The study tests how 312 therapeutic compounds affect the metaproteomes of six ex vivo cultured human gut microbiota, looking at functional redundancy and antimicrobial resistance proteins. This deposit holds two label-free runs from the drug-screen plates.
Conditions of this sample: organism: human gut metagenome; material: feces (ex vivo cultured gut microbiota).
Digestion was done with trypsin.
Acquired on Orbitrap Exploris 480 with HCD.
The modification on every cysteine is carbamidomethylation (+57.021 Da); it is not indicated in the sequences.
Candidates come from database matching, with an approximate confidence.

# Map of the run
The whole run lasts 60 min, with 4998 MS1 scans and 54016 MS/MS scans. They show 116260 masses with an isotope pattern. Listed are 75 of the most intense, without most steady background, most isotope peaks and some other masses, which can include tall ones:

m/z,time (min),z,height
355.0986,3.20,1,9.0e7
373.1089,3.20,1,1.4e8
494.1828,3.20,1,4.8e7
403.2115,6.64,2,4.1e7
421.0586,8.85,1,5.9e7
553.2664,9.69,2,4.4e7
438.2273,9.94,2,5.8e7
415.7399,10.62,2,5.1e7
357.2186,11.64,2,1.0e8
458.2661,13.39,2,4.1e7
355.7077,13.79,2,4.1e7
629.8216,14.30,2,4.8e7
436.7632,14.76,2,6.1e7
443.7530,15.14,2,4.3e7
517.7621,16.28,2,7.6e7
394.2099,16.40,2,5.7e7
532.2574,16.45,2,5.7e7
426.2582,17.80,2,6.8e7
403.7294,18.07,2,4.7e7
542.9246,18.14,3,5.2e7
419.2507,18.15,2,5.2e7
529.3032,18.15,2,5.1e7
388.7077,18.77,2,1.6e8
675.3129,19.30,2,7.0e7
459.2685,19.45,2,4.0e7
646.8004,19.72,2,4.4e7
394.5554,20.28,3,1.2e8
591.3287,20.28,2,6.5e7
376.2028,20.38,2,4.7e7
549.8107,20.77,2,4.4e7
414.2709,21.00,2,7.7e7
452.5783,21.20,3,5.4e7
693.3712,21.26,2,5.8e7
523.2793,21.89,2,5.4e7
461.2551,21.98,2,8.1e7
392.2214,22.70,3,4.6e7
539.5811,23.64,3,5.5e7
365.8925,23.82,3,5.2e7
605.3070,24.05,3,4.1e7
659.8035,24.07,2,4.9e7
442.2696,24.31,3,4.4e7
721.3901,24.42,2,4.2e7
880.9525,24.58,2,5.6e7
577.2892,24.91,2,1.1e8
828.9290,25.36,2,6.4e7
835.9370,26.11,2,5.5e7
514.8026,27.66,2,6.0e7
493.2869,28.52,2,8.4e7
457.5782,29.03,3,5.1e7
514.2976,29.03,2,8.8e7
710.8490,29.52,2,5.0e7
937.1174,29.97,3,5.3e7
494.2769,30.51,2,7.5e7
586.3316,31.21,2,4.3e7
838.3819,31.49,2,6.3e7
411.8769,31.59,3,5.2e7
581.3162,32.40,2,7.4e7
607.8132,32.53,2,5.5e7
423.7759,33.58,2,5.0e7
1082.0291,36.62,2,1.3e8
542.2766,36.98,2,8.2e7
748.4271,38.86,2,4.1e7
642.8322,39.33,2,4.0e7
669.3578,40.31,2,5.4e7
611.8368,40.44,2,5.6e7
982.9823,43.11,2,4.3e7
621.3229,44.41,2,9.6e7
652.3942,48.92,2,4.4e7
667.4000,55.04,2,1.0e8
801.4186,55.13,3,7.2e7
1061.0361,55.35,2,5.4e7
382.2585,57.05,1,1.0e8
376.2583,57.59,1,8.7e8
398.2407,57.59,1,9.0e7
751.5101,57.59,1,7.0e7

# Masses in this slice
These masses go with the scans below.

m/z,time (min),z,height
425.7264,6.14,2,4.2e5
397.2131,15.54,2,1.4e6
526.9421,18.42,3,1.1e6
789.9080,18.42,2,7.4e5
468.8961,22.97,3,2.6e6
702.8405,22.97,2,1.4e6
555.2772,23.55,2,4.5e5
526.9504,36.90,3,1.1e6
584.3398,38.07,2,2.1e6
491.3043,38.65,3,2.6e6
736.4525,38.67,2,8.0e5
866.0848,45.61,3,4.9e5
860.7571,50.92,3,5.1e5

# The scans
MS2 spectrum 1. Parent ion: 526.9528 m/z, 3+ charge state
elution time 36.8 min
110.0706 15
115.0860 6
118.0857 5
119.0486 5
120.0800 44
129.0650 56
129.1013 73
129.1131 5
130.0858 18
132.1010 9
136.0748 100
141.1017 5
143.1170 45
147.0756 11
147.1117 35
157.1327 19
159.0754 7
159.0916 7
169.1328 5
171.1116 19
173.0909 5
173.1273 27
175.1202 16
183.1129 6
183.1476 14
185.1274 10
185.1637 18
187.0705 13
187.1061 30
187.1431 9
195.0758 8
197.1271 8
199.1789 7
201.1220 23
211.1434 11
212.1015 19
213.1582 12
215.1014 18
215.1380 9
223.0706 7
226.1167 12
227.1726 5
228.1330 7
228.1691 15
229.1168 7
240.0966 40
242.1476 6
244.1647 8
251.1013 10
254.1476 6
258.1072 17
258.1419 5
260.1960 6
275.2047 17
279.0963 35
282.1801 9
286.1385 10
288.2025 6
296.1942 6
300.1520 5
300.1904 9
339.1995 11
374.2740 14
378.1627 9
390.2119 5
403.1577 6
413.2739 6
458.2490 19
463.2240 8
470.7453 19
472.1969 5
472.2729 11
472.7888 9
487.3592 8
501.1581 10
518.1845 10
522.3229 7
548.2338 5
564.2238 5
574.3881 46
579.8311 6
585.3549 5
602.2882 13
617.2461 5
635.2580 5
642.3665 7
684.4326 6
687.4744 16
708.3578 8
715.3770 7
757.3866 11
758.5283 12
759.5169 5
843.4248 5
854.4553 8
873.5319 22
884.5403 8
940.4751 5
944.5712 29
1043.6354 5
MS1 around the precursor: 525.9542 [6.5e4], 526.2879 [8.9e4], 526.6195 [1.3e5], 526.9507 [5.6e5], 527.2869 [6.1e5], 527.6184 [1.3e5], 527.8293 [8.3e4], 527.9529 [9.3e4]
Peak identities:
| m/z | ion |
|---|---|
| 129.10 | y1-H2O |
| 130.09 | y1-NH3 |
| 136.07 | Imm-Y |
| 147.11 | y1 |
| 240.10 | b2-H2O |
| 258.11 | b2 |
| 275.20 | y2 |
| 282.18 | internal-SIV-H2O |
| 286.14 | internal-DVA |
| 300.15 | internal-DAI |
| 300.19 | internal-SIV |
| 374.27 | y3 |
| 378.16 | internal-YDV |
| 403.16 | b3-H2O |
| 413.27 | internal-ISIV |
| 472.79 | y9^2+ |
| 487.36 | y4 |
| 518.18 | b4-H2O |
| 522.32 | y10^2+ |
| 574.39 | y5 |
| 579.83 | y11^2+ |
| 617.25 | b5-H2O |
| 635.26 | b5 |
| 687.47 | y6 |
| 708.36 | b13-NH3^2+ |
| 873.53 | y8 |
| 944.57 | y9 |
| 1043.64 | y10 |
Interpretation: EQYDVADAISIVKK
Reliability: 0.99
Could also be: -

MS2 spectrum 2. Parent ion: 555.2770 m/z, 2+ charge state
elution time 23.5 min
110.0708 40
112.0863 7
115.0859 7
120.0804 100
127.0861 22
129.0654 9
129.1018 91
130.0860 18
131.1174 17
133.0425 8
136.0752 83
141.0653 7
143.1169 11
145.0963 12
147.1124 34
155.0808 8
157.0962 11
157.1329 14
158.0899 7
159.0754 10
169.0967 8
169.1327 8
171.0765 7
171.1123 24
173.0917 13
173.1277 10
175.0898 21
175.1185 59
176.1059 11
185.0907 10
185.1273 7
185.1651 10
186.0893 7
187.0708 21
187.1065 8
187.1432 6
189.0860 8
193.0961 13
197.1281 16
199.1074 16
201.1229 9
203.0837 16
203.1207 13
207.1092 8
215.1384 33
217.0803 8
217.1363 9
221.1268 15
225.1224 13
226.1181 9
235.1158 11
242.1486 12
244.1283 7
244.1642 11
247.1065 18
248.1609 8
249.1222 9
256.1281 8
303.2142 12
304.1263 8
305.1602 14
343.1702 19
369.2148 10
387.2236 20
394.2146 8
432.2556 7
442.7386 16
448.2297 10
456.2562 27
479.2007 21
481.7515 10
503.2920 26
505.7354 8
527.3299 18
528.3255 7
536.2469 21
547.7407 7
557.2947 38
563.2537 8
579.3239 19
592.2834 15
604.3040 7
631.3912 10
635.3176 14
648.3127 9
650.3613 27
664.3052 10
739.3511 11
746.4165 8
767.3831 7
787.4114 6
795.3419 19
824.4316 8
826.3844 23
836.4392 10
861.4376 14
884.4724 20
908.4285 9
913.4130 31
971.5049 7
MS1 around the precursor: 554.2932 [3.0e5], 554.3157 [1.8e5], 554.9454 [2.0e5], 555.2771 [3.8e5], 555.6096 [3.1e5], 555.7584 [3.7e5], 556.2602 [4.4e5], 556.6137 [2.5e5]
Peak identities:
| m/z | ion |
|---|---|
| 112.09 | Imm-R-NH3 |
| 120.08 | Imm-F |
| 158.09 | y1-NH3 |
| 175.12 | y1 |
| 221.13 | a2 |
| 249.12 | b2 |
| 481.75 | y9^2+ |
| 503.29 | y5 |
| 631.39 | y6 |
| 664.31 | b6 |
| 746.42 | y7 |
| 861.44 | y8 |
Interpretation: FTDDKGASIR
Reliability: 0.85
Could also be: -

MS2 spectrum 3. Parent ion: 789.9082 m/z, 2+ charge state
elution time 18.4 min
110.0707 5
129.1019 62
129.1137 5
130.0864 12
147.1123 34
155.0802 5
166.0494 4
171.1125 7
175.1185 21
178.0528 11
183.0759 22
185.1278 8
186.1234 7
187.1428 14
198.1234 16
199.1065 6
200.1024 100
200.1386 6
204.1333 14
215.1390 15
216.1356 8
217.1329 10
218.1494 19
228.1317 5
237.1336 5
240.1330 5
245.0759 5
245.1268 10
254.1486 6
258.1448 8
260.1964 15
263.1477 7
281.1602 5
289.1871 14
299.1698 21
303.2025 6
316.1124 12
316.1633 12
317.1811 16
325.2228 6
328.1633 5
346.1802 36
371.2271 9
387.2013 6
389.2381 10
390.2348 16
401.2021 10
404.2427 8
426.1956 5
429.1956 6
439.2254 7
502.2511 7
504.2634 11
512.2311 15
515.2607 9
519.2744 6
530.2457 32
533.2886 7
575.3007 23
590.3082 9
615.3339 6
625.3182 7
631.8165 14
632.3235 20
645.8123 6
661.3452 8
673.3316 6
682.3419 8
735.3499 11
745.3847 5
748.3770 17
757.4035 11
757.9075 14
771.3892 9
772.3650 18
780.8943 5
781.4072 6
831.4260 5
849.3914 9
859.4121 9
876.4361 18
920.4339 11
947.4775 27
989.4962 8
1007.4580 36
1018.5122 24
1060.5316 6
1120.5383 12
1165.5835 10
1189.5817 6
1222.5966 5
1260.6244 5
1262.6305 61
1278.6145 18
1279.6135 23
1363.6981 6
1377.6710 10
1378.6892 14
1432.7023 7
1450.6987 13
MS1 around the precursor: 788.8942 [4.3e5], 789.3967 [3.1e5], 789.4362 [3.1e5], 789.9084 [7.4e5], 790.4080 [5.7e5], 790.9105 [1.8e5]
Peak identities:
| m/z | ion |
|---|---|
| 129.10 | y1-H2O |
| 130.09 | y1-NH3 |
| 147.11 | y1 |
| 198.12 | b2-H2O |
| 199.11 | b2-NH3 |
| 200.14 | y2-H2O |
| 216.14 | b2 |
| 218.15 | y2 |
| 289.19 | y3 |
| 299.17 | b3-H2O |
| 316.16 | internal-PFA |
| 317.18 | b3 |
| 387.20 | internal-PFAA |
| 390.23 | y4 |
| 502.25 | y5-NH3 |
| 515.26 | internal-PFAAQ |
| 519.27 | y5 |
| 590.31 | y6 |
| 631.82 | y13^2+ |
| 632.32 | y13^2+ isotope |
| 645.81 | b13^2+ |
| 661.35 | y7 |
| 673.33 | y14-H2O^2+ |
| 682.34 | y14^2+ |
| 748.38 | y8 |
| 780.89 | prec-H2O^2+ |
| 781.41 | prec-NH3^2+ |
| 831.43 | b8 |
| 859.41 | y9-NH3 |
| 876.44 | y9 |
| 947.48 | y10 |
| 989.50 | b10 |
| 1018.51 | y11 |
| 1060.53 | b11 |
| 1165.58 | y12 |
| 1189.58 | b12 |
| 1262.63 | y13 |
| 1363.70 | y14 |
| 1432.70 | b15 |
| 1450.70 | y15 |
Interpretation: KSTPFAAQSAAETAAK
Reliability: 0.99
Could also be: -

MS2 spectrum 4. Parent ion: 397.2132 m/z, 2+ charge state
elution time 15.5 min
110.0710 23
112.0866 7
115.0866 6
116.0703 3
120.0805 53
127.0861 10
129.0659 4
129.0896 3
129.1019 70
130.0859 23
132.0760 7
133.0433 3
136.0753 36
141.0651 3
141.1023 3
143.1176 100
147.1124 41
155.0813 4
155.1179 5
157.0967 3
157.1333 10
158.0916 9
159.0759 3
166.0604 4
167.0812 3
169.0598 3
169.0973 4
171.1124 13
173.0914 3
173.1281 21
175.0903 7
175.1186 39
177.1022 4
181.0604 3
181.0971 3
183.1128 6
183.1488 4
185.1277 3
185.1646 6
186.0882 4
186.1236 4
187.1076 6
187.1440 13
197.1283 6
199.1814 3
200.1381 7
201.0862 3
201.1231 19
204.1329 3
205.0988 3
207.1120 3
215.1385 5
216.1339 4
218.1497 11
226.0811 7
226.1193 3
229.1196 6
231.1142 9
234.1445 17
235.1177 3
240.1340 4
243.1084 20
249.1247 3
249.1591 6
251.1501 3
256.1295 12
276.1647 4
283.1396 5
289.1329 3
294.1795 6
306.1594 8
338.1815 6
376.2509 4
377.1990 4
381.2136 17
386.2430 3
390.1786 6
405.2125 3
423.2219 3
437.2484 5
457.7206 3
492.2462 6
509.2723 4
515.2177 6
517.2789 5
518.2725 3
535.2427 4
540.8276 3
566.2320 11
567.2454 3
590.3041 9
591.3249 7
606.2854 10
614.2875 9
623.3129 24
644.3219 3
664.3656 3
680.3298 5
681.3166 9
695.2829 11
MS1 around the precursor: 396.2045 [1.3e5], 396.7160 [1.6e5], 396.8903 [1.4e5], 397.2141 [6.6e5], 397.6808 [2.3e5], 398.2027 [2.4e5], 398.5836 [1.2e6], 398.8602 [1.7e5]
Peak identities: no assignments
Interpretation: no confident match

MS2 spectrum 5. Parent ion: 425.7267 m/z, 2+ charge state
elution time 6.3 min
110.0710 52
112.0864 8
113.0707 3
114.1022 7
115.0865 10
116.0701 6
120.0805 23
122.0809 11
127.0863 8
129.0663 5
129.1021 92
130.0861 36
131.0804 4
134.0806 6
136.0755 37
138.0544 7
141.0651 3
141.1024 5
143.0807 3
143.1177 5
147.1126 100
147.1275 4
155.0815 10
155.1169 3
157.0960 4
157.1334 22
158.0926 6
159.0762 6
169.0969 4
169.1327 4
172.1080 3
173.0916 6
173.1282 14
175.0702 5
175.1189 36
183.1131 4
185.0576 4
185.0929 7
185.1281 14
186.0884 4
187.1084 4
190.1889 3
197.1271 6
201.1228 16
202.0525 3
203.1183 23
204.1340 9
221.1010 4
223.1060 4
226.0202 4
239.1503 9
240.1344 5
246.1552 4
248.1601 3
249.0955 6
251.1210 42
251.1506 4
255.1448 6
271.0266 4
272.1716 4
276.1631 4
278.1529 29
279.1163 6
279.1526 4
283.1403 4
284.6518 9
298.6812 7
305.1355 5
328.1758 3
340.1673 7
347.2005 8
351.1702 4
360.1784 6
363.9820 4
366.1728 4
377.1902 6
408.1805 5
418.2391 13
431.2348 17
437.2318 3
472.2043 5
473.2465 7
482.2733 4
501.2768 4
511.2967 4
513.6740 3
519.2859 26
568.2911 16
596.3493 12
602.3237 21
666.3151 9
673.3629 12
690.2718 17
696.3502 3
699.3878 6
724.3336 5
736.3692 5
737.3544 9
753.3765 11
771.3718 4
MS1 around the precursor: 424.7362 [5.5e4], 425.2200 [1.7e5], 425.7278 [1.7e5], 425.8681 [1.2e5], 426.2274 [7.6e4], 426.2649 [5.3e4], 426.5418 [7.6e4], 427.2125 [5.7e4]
Peak identities:
| m/z | ion |
|---|---|
| 112.09 | Imm-R-NH3 |
| 157.13 | a2 |
| 158.09 | y1-NH3 |
| 175.12 | y1 |
| 185.13 | b2 |
| 276.16 | y2 |
| 347.20 | y3 |
| 360.18 | y7-H2O^2+ |
| 418.24 | y4 |
| 501.28 | y5-H2O |
| 519.29 | y5 |
| 602.32 | y6-CH4SO |
| 666.32 | y6 |
| 673.36 | y7-CH4SO |
| 737.35 | y7 |
Interpretation: LAM(ox)TAATR
Reliability: 0.90
Could also be: -

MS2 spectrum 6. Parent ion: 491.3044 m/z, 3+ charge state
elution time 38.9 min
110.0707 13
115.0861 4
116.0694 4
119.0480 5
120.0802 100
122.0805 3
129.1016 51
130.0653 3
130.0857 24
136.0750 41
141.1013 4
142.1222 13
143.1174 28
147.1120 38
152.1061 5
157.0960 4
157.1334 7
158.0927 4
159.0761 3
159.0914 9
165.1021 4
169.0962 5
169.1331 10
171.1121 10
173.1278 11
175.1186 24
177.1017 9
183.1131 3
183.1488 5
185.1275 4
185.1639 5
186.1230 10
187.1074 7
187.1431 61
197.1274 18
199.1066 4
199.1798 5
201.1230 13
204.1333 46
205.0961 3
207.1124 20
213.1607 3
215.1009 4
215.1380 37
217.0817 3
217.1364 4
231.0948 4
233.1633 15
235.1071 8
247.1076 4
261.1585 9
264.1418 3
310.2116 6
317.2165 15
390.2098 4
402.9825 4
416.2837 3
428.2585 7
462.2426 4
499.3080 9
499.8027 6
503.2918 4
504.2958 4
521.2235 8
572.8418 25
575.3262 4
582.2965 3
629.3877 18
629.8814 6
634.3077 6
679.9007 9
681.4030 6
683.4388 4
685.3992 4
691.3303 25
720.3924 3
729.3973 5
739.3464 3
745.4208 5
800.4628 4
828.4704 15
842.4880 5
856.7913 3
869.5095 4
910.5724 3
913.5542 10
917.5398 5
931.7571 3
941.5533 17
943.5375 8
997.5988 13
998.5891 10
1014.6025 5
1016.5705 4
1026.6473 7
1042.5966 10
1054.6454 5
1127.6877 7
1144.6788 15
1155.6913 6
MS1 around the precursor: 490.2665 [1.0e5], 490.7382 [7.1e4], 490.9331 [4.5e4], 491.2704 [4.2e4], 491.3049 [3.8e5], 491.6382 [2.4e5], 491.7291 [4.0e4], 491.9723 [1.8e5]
Peak identities:
| m/z | ion |
|---|---|
| 120.08 | Imm-F |
| 129.10 | y1-H2O |
| 130.09 | y1-NH3 |
| 143.12 | internal-GI-CO |
| 147.11 | y1 |
| 159.08 | internal-SA |
| 171.11 | internal-GI |
| 185.16 | internal-IV-CO |
| 186.12 | y2-H2O |
| 187.11 | y2-NH3 |
| 187.14 | a2 |
| 197.13 | b2-H2O |
| 204.13 | y2 |
| 207.11 | internal-FS-CO |
| 213.16 | internal-IV |
| 215.14 | b2 |
| 233.16 | internal-IF-CO |
| 235.11 | internal-FS |
| 261.16 | internal-IF |
| 310.21 | b3-H2O |
| 317.22 | y3 |
| 416.28 | y4 |
| 462.24 | internal-FSAR |
| 499.31 | y10^2+ |
| 572.84 | y11^2+ |
| 629.39 | y12^2+ |
| 679.90 | y13^2+ |
| 683.44 | y7 |
| 910.57 | y9 |
| 943.54 | b9 |
| 997.60 | y10 |
| 1127.69 | a11 |
| 1144.68 | y11 |
| 1155.69 | b11 |
Interpretation: ITIFSARPGIVIGK
Reliability: 0.99
Could also be: -

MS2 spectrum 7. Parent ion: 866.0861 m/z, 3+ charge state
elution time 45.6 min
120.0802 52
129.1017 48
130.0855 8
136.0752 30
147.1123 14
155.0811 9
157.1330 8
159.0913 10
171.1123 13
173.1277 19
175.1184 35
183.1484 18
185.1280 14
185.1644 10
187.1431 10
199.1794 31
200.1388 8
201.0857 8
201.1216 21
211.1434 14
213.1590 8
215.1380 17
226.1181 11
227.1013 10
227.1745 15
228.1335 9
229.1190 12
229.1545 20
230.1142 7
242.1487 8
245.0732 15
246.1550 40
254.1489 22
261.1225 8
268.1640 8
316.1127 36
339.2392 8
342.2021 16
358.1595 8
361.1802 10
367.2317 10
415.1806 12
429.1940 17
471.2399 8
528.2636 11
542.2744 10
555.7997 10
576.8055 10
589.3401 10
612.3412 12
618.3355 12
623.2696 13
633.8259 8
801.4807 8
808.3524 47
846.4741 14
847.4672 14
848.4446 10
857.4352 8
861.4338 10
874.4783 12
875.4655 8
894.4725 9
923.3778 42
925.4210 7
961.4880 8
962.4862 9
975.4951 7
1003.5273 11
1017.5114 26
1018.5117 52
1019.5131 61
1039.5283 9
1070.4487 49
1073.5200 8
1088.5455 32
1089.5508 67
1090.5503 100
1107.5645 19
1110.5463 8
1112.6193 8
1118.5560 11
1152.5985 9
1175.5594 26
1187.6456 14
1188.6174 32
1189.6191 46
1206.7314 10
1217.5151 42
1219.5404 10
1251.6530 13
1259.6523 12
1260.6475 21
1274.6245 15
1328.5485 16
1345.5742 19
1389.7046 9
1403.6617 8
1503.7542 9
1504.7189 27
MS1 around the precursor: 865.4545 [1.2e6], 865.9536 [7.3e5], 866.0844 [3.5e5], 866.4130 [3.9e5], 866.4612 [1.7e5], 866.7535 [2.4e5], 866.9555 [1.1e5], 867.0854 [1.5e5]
Peak identities:
| m/z | ion |
|---|---|
| 120.08 | Imm-F |
| 175.12 | y1 |
| 183.15 | a2 |
| 211.14 | b2 |
| 246.16 | y2 |
| 254.15 | internal-PGV |
| 268.16 | b3 |
| 339.24 | a4 |
| 361.18 | y3 |
| 367.23 | b4 |
| 576.81 | b12^2+ |
| 623.27 | y5 |
| 808.35 | y7 |
| 923.38 | y8 |
| 1070.45 | y9 |
| 1152.60 | b12 |
| 1217.52 | y10 |
| 1251.65 | b13 |
| 1328.55 | y11-NH3 |
| 1345.57 | y11 |
Interpretation: LPGVKPEGLM(ox)GGVQFFDGQFDDAR
Reliability: 0.99
Could also be: -
Probably co-isolated: LLDEAVAGDNIGCLLR [z=2] - b2 227.17, b3 342.20, b4 471.24, y5 618.34, y9 1017.51, y10 1088.55

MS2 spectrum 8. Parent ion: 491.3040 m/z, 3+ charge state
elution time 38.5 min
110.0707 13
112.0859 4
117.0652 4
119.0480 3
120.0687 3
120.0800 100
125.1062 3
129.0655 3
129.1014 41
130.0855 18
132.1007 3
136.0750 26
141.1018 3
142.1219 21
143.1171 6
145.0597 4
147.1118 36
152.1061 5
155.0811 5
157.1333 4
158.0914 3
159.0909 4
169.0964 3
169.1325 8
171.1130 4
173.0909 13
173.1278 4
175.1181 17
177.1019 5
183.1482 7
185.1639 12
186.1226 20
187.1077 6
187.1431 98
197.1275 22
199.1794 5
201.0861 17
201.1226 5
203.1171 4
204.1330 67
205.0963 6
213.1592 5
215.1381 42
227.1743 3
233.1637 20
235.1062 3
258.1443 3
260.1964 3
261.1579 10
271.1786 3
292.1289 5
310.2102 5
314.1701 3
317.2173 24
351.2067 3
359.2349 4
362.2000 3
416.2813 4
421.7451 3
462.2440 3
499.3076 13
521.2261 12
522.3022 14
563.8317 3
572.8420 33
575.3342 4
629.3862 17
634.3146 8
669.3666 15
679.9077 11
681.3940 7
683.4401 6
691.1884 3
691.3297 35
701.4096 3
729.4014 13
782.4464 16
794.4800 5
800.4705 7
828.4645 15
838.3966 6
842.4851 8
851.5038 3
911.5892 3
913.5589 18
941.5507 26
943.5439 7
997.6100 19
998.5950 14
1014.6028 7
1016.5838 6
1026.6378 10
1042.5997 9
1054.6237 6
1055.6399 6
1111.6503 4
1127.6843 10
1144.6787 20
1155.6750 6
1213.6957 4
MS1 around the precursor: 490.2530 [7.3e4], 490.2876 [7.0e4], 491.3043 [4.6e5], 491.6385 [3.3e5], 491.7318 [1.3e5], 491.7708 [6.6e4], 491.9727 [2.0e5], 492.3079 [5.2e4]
The same precursor as scan 6 and at about the same time. Shared peaks include scan 6's y4, y7, y10, y10^2+, y11, y11^2+, y12^2+ and y13^2+.
Peak identities:
| m/z | ion |
|---|---|
| 112.09 | Imm-R-NH3 |
| 120.08 | Imm-F |
| 129.10 | y1-H2O |
| 130.09 | y1-NH3 |
| 143.12 | internal-GI-CO |
| 147.11 | y1 |
| 155.08 | internal-PG |
| 171.11 | internal-GI |
| 185.16 | internal-IV-CO |
| 186.12 | y2-H2O |
| 187.11 | y2-NH3 |
| 187.14 | a2 |
| 197.13 | b2-H2O |
| 204.13 | y2 |
| 213.16 | internal-IV |
| 215.14 | b2 |
| 233.16 | internal-IF-CO |
| 235.11 | internal-FS |
| 261.16 | internal-IF |
| 310.21 | b3-H2O |
| 317.22 | y3 |
| 416.28 | y4 |
| 462.24 | internal-FSAR |
| 499.31 | y10^2+ |
| 563.83 | y11-H2O^2+ |
| 572.84 | y11^2+ |
| 629.39 | y12^2+ |
| 679.91 | y13^2+ |
| 683.44 | y7 |
| 997.61 | y10 |
| 1127.68 | a11 |
| 1144.68 | y11 |
| 1155.68 | b11 |
Interpretation: ITIFSARPGIVIGK
Reliability: 0.99
Could also be: -
Probably co-isolated: SGFGLCWR [z=2] - b2 145.06, y1 175.12, b3 292.13, y3 521.23, y5 691.33, y6 838.40

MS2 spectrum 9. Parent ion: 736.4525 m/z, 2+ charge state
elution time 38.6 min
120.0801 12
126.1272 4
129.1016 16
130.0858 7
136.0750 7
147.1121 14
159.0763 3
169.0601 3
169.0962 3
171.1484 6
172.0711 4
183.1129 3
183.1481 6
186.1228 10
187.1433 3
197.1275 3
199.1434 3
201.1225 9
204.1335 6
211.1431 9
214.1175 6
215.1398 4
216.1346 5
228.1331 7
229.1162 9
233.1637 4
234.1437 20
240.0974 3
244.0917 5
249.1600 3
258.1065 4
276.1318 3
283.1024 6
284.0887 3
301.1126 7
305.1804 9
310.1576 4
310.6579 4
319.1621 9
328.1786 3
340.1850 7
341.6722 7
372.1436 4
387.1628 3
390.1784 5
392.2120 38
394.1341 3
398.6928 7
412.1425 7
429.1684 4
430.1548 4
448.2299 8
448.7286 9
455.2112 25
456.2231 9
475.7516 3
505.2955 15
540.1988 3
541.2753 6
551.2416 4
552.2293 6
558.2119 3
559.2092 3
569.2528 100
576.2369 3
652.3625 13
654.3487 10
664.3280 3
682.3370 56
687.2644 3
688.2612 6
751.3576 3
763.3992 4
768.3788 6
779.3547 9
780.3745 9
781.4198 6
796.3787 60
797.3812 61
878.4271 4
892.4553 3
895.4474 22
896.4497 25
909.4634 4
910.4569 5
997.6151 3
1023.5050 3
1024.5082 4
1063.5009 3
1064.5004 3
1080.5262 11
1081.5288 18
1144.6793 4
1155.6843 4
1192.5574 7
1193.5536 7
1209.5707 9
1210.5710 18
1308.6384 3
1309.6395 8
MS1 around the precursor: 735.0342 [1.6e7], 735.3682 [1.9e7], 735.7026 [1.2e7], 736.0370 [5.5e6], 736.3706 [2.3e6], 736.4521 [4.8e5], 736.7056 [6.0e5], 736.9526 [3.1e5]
The same neutral mass as scan 8, at another charge and at about the same time. Shared peaks include that scan's b2, b11, y1, y2, y10 and y11.
Peak identities:
| m/z | ion |
|---|---|
| 120.08 | Imm-F |
| 129.10 | y1-H2O |
| 130.09 | y1-NH3 |
| 147.11 | y1 |
| 186.12 | y2-H2O |
| 187.14 | a2 |
| 197.13 | b2-H2O |
| 204.13 | y2 |
| 215.14 | b2 |
| 997.62 | y10 |
| 1144.68 | y11 |
| 1155.68 | b11 |
Interpretation: ITIFSARPGIVIGK
Reliability: 0.90
Could also be: -

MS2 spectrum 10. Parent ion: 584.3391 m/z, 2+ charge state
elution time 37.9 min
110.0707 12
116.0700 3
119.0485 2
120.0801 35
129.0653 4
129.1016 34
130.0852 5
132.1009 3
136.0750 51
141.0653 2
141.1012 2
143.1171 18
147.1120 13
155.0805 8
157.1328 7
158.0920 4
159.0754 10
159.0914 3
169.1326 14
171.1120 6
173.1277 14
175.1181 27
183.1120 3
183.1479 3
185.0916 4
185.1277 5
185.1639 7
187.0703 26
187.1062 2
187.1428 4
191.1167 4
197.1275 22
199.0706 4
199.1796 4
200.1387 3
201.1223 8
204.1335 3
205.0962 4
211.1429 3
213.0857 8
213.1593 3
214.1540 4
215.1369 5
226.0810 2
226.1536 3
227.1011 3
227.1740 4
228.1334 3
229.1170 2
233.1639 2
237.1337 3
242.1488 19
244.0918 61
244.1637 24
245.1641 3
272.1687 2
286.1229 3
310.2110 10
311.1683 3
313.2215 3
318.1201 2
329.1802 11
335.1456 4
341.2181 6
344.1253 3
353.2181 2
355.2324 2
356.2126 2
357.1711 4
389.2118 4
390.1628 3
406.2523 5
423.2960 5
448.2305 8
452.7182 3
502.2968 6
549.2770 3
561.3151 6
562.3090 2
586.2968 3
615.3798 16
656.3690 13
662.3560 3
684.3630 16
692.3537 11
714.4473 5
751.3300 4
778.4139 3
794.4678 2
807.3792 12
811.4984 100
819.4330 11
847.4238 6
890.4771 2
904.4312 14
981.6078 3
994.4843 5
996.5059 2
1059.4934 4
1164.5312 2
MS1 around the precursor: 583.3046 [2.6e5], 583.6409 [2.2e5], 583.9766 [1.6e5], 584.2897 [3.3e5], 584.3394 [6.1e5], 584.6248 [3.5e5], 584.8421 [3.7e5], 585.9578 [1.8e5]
Peak identities:
| m/z | ion |
|---|---|
| 158.09 | y1-NH3 |
| 159.08 | a2 |
| 175.12 | y1 |
| 187.07 | b2 |
| 226.08 | b3-H2O |
| 242.15 | internal-AGI |
| 244.09 | b3 |
| 310.21 | internal-IPV |
| 329.18 | a4 |
| 357.17 | b4 |
| 389.21 | y3 |
| 406.25 | y7^2+ |
| 423.30 | internal-IPVI |
| 502.30 | y4 |
| 615.38 | y5 |
| 714.45 | y6 |
| 794.47 | y7-NH3 |
| 811.50 | y7 |
| 981.61 | y9 |
Interpretation: DAGIPVIIVDR
Reliability: 0.99
Could also be: -
Probably co-isolated: LREEGVYPDMLLCR [z=3] - y2 335.15, y3 448.23, y4 561.32, b6 684.36, y5 692.35, y6 807.38, b7 847.42, y7 904.43

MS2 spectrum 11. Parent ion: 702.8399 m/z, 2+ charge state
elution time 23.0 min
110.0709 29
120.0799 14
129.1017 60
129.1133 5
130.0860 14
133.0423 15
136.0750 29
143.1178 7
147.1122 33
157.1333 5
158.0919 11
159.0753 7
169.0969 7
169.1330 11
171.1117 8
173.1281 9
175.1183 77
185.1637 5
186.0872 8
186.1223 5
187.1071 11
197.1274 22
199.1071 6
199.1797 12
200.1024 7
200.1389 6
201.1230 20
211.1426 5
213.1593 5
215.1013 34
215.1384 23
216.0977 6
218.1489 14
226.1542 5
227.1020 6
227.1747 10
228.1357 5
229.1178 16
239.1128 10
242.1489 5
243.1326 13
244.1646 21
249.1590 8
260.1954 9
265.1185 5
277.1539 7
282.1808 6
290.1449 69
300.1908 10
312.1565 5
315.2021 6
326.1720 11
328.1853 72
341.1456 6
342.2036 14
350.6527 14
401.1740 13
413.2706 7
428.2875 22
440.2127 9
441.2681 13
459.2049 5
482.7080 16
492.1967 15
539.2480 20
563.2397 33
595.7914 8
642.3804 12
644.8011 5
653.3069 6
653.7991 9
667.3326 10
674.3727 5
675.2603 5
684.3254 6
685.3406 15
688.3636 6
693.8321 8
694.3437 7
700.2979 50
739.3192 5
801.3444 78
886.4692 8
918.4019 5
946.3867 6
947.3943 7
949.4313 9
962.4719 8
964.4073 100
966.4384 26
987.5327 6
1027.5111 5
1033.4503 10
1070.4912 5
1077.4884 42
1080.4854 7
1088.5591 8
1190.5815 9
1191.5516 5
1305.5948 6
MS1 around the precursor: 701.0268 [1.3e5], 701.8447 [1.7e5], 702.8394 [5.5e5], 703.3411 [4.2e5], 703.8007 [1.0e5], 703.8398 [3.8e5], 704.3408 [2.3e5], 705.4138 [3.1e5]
Peak identities:
| m/z | ion |
|---|---|
| 110.07 | Imm-H |
| 129.11 | Imm-R |
| 136.08 | Imm-Y |
| 158.09 | y1-NH3 |
| 159.08 | internal-AS |
| 175.12 | y1 |
| 187.11 | a2 |
| 199.18 | internal-IL-CO |
| 201.12 | internal-DI-CO |
| 215.10 | b2 |
| 227.17 | internal-IL |
| 229.12 | internal-DI |
| 239.11 | internal-TH |
| 249.16 | internal-LY-CO |
| 265.12 | internal-YT |
| 277.15 | internal-LY |
| 290.14 | y2 |
| 300.19 | a3 |
| 328.19 | b3 |
| 342.20 | internal-DIL |
| 350.65 | y6^2+ |
| 401.17 | y7^2+ |
| 413.27 | a4 |
| 441.27 | b4 |
| 482.71 | y8^2+ |
| 539.25 | y9^2+ |
| 563.24 | y5 |
| 595.79 | y10^2+ |
| 653.31 | y11^2+ |
| 693.83 | prec-H2O^2+ |
| 700.30 | y6 |
| 801.34 | y7 |
| 964.41 | y8 |
| 1077.49 | y9 |
| 1190.58 | y10 |
| 1305.59 | y11 |
Interpretation: VDILYTHASDDR
Reliability: 0.99
Could also be: -

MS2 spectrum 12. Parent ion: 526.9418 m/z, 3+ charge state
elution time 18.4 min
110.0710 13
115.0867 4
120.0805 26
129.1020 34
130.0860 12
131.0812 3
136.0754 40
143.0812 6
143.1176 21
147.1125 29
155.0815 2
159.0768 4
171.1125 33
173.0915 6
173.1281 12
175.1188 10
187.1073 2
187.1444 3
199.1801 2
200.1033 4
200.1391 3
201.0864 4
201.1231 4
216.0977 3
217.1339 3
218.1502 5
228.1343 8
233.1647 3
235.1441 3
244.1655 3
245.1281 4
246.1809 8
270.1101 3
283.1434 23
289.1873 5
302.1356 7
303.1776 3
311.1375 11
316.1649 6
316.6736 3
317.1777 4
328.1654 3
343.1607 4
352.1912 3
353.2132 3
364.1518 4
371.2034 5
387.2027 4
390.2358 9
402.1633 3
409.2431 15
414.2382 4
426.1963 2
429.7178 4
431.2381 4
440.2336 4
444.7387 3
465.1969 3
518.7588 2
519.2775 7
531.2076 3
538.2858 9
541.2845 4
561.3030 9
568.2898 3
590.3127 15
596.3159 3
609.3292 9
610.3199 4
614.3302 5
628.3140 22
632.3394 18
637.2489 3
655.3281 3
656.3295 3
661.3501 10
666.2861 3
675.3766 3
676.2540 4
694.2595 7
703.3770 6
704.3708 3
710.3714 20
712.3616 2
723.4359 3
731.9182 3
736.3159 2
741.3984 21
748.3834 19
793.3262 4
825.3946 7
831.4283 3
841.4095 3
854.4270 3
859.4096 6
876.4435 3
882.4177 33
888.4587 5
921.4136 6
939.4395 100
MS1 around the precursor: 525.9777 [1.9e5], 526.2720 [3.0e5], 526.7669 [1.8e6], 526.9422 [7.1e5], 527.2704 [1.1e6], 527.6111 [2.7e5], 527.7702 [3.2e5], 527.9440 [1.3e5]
Same neutral mass as scan 3, at another charge and at about the same time. Shared peaks include scan 3's y2, y3, y4, y5, y6, y7, y8 and y9.
Peak identities:
| m/z | ion |
|---|---|
| 120.08 | Imm-F |
| 129.10 | y1-H2O |
| 130.09 | y1-NH3 |
| 147.11 | y1 |
| 187.11 | y4-NH3^2+ |
| 200.14 | y2-H2O |
| 201.12 | y2-NH3 |
| 218.15 | y2 |
| 289.19 | y3 |
| 302.14 | internal-AET |
| 316.16 | internal-PFA |
| 316.67 | b6^2+ |
| 317.18 | b3 |
| 352.19 | b7^2+ |
| 387.20 | internal-PFAA |
| 390.24 | y4 |
| 414.24 | b4 |
| 429.72 | y9-H2O^2+ |
| 519.28 | y5 |
| 561.30 | b5 |
| 590.31 | y6 |
| 614.33 | b6-H2O |
| 632.34 | b6 |
| 661.35 | y7 |
| 703.38 | b7 |
| 748.38 | y8 |
| 831.43 | b8 |
| 859.41 | y9-NH3 |
| 876.44 | y9 |
Interpretation: KSTPFAAQSAAETAAK
Reliability: 0.99
Could also be: -
Probably co-isolated: LGGDTAEYVK [z=2] - b2 171.11, b3 228.13, y2 246.18, b4 343.16, y3 409.24, y4 538.29, y6 710.37, y7 825.39, y8 882.42, y9 939.44

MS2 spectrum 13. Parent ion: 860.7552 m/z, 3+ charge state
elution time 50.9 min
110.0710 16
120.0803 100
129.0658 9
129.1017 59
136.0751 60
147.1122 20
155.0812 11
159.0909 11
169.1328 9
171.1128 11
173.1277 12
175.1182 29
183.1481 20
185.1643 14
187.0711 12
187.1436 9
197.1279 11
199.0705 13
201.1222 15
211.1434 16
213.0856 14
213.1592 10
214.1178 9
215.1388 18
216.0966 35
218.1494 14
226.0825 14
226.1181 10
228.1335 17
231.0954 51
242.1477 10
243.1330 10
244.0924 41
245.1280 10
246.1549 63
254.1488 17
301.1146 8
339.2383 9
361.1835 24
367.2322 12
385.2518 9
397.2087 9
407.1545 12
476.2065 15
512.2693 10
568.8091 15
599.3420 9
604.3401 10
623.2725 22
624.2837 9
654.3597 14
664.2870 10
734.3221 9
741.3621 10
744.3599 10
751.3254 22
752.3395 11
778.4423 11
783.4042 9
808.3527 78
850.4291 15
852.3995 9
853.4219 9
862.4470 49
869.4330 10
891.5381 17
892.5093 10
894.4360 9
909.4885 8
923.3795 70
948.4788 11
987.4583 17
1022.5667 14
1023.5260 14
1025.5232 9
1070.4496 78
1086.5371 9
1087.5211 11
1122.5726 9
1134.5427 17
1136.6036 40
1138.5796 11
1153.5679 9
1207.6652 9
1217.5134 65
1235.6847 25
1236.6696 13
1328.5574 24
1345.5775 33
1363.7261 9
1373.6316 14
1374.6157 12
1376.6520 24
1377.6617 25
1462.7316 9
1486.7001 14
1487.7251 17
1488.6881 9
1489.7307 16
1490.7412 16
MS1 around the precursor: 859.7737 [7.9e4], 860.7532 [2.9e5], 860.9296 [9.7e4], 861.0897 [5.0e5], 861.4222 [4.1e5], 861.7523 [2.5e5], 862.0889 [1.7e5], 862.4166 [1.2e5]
Relative to scan 7, the neutral mass is about 15.99 Da lighter. Recurring here: scan 7's y2, y3, y5, y7, y8, y9, y10 and y11. Shifted by that mass, divided by the ion's charge: scan 7's b12 to 1136.60, b12^2+ to 568.81, b13 to 1235.68.
Peak identities:
| m/z | ion |
|---|---|
| 120.08 | Imm-F |
| 155.08 | internal-PG |
| 171.11 | internal-GL |
| 175.12 | y1 |
| 183.15 | a2 |
| 187.07 | internal-EG |
| 211.14 | b2 |
| 214.12 | internal-GGV |
| 228.13 | internal-VQ |
| 246.15 | y2 |
| 254.15 | internal-PGV |
| 301.11 | internal-DGQ |
| 339.24 | a4 |
| 361.18 | y3 |
| 367.23 | b4 |
| 397.21 | internal-PEGL |
| 476.21 | y4 |
| 568.81 | b12^2+ |
| 623.27 | y5 |
| 664.29 | y11-H2O^2+ |
| 751.33 | y6 |
| 778.44 | b8 |
| 808.35 | y7 |
| 891.54 | b9 |
| 923.38 | y8 |
| 1022.57 | b10 |
| 1070.45 | y9 |
| 1136.60 | b12 |
| 1217.51 | y10 |
| 1235.68 | b13 |
| 1328.56 | y11-NH3 |
| 1345.58 | y11 |
| 1363.73 | b14 |
Interpretation: LPGVKPEGLMGGVQFFDGQFDDAR
Reliability: 0.99
Could also be: -

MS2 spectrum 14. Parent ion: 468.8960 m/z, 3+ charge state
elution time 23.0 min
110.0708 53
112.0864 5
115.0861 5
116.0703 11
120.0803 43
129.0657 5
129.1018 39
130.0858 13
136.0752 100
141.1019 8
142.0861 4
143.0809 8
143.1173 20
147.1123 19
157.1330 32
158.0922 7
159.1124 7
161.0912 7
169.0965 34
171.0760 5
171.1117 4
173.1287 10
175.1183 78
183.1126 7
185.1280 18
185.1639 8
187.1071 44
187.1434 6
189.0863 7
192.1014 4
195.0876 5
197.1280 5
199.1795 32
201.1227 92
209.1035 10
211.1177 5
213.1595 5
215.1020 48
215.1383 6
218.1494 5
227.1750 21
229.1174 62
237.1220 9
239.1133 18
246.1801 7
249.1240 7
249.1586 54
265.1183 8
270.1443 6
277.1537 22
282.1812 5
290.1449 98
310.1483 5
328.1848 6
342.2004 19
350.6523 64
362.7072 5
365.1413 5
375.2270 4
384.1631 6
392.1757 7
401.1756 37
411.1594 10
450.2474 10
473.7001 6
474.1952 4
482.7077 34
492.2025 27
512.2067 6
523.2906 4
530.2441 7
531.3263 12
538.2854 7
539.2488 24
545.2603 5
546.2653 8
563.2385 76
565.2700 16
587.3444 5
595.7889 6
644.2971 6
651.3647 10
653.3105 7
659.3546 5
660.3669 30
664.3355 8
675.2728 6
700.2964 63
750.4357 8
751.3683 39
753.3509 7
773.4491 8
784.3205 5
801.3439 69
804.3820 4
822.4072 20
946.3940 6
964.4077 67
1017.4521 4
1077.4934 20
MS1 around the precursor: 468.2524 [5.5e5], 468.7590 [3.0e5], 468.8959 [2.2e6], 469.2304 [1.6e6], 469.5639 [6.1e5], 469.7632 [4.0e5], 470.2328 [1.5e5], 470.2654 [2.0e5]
The same neutral mass as scan 11, in a different charge state and at about the same time. Shared peaks include that scan's y7, y7^2+, y8, y8^2+, y9, y9^2+, y10^2+ and y11^2+.
Peak identities:
| m/z | ion |
|---|---|
| 110.07 | Imm-H |
| 112.09 | Imm-R-NH3 |
| 136.08 | Imm-Y |
| 158.09 | y1-NH3 |
| 175.12 | y1 |
| 187.11 | a2 |
| 199.18 | internal-IL-CO |
| 201.12 | internal-DI-CO |
| 209.10 | internal-HA |
| 211.12 | internal-TH-CO |
| 215.10 | b2 |
| 227.18 | internal-IL |
| 229.12 | internal-DI |
| 237.12 | internal-YT-CO |
| 239.11 | internal-TH |
| 249.16 | internal-LY-CO |
| 265.12 | internal-YT |
| 277.15 | internal-LY |
| 290.14 | y2 |
| 310.15 | internal-THA |
| 328.18 | b3 |
| 342.20 | internal-DIL |
| 350.65 | y6^2+ |
| 401.18 | y7^2+ |
| 411.16 | internal-HASD |
| 473.70 | y8-H2O^2+ |
| 474.20 | y4-H2O |
| 482.71 | y8^2+ |
| 492.20 | y4 |
| 530.24 | y9-H2O^2+ |
| 539.25 | y9^2+ |
| 563.24 | y5 |
| 595.79 | y10^2+ |
| 644.30 | y11-H2O^2+ |
| 653.31 | y11^2+ |
| 700.30 | y6 |
| 784.32 | y7-NH3 |
| 801.34 | y7 |
| 946.39 | y8-H2O |
| 964.41 | y8 |
| 1077.49 | y9 |
Interpretation: VDILYTHASDDR
Reliability: 0.99
Could also be: -

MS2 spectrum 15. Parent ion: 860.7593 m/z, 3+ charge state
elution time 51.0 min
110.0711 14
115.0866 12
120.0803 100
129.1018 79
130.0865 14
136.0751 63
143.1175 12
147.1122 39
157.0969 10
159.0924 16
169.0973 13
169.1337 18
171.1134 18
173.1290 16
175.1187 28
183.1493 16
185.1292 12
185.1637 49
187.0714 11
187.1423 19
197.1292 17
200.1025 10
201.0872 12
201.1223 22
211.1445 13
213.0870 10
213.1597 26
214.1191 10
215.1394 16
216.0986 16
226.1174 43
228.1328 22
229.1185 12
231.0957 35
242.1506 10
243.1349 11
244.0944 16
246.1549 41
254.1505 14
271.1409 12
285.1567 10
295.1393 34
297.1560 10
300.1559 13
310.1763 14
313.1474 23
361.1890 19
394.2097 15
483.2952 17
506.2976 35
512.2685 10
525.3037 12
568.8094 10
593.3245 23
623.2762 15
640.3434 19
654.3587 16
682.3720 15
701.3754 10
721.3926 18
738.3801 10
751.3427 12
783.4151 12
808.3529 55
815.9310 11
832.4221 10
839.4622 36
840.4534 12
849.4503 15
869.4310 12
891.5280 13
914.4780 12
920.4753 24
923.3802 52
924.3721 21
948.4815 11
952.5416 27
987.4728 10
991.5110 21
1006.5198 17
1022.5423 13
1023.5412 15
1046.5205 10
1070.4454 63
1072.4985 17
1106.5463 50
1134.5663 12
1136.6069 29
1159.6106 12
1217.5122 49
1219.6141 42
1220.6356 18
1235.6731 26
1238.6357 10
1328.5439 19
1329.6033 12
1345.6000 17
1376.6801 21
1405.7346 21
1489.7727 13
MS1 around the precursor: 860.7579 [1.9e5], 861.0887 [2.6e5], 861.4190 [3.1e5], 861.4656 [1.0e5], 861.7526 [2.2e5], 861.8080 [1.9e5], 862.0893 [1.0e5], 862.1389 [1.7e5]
Same precursor as scan 13 and at about the same time. The peaks in common include scan 13's y3, y5, y6, y7, y8, y9, y10 and y11.
Peak identities:
| m/z | ion |
|---|---|
| 120.08 | Imm-F |
| 175.12 | y1 |
| 183.15 | a2 |
| 211.14 | b2 |
| 214.12 | internal-GGV |
| 246.15 | y2 |
| 254.15 | internal-PGV |
| 285.16 | internal-GVQ |
| 300.16 | internal-EGL |
| 361.19 | y3 |
| 568.81 | b12^2+ |
| 623.28 | y5 |
| 682.37 | b14^2+ |
| 751.34 | y6 |
| 808.35 | y7 |
| 891.53 | b9 |
| 923.38 | y8 |
| 1070.45 | y9 |
| 1136.61 | b12 |
| 1217.51 | y10 |
| 1235.67 | b13 |
| 1328.54 | y11-NH3 |
| 1345.60 | y11 |
Interpretation: LPGVKPEGLMGGVQFFDGQFDDAR
Reliability: 0.99
Could also be: -

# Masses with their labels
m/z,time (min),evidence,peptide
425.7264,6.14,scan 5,LAM(ox)TAATR
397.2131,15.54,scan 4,unlabelled
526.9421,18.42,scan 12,KSTPFAAQSAAETAAK
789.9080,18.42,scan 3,KSTPFAAQSAAETAAK
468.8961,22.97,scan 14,VDILYTHASDDR
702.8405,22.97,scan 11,VDILYTHASDDR
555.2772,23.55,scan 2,FTDDKGASIR
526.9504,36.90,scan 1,EQYDVADAISIVKK
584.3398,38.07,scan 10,DAGIPVIIVDR
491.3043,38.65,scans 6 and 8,ITIFSARPGIVIGK
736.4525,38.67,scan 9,ITIFSARPGIVIGK
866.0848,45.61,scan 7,LPGVKPEGLM(ox)GGVQFFDGQFDDAR
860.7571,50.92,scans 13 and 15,LPGVKPEGLMGGVQFFDGQFDDAR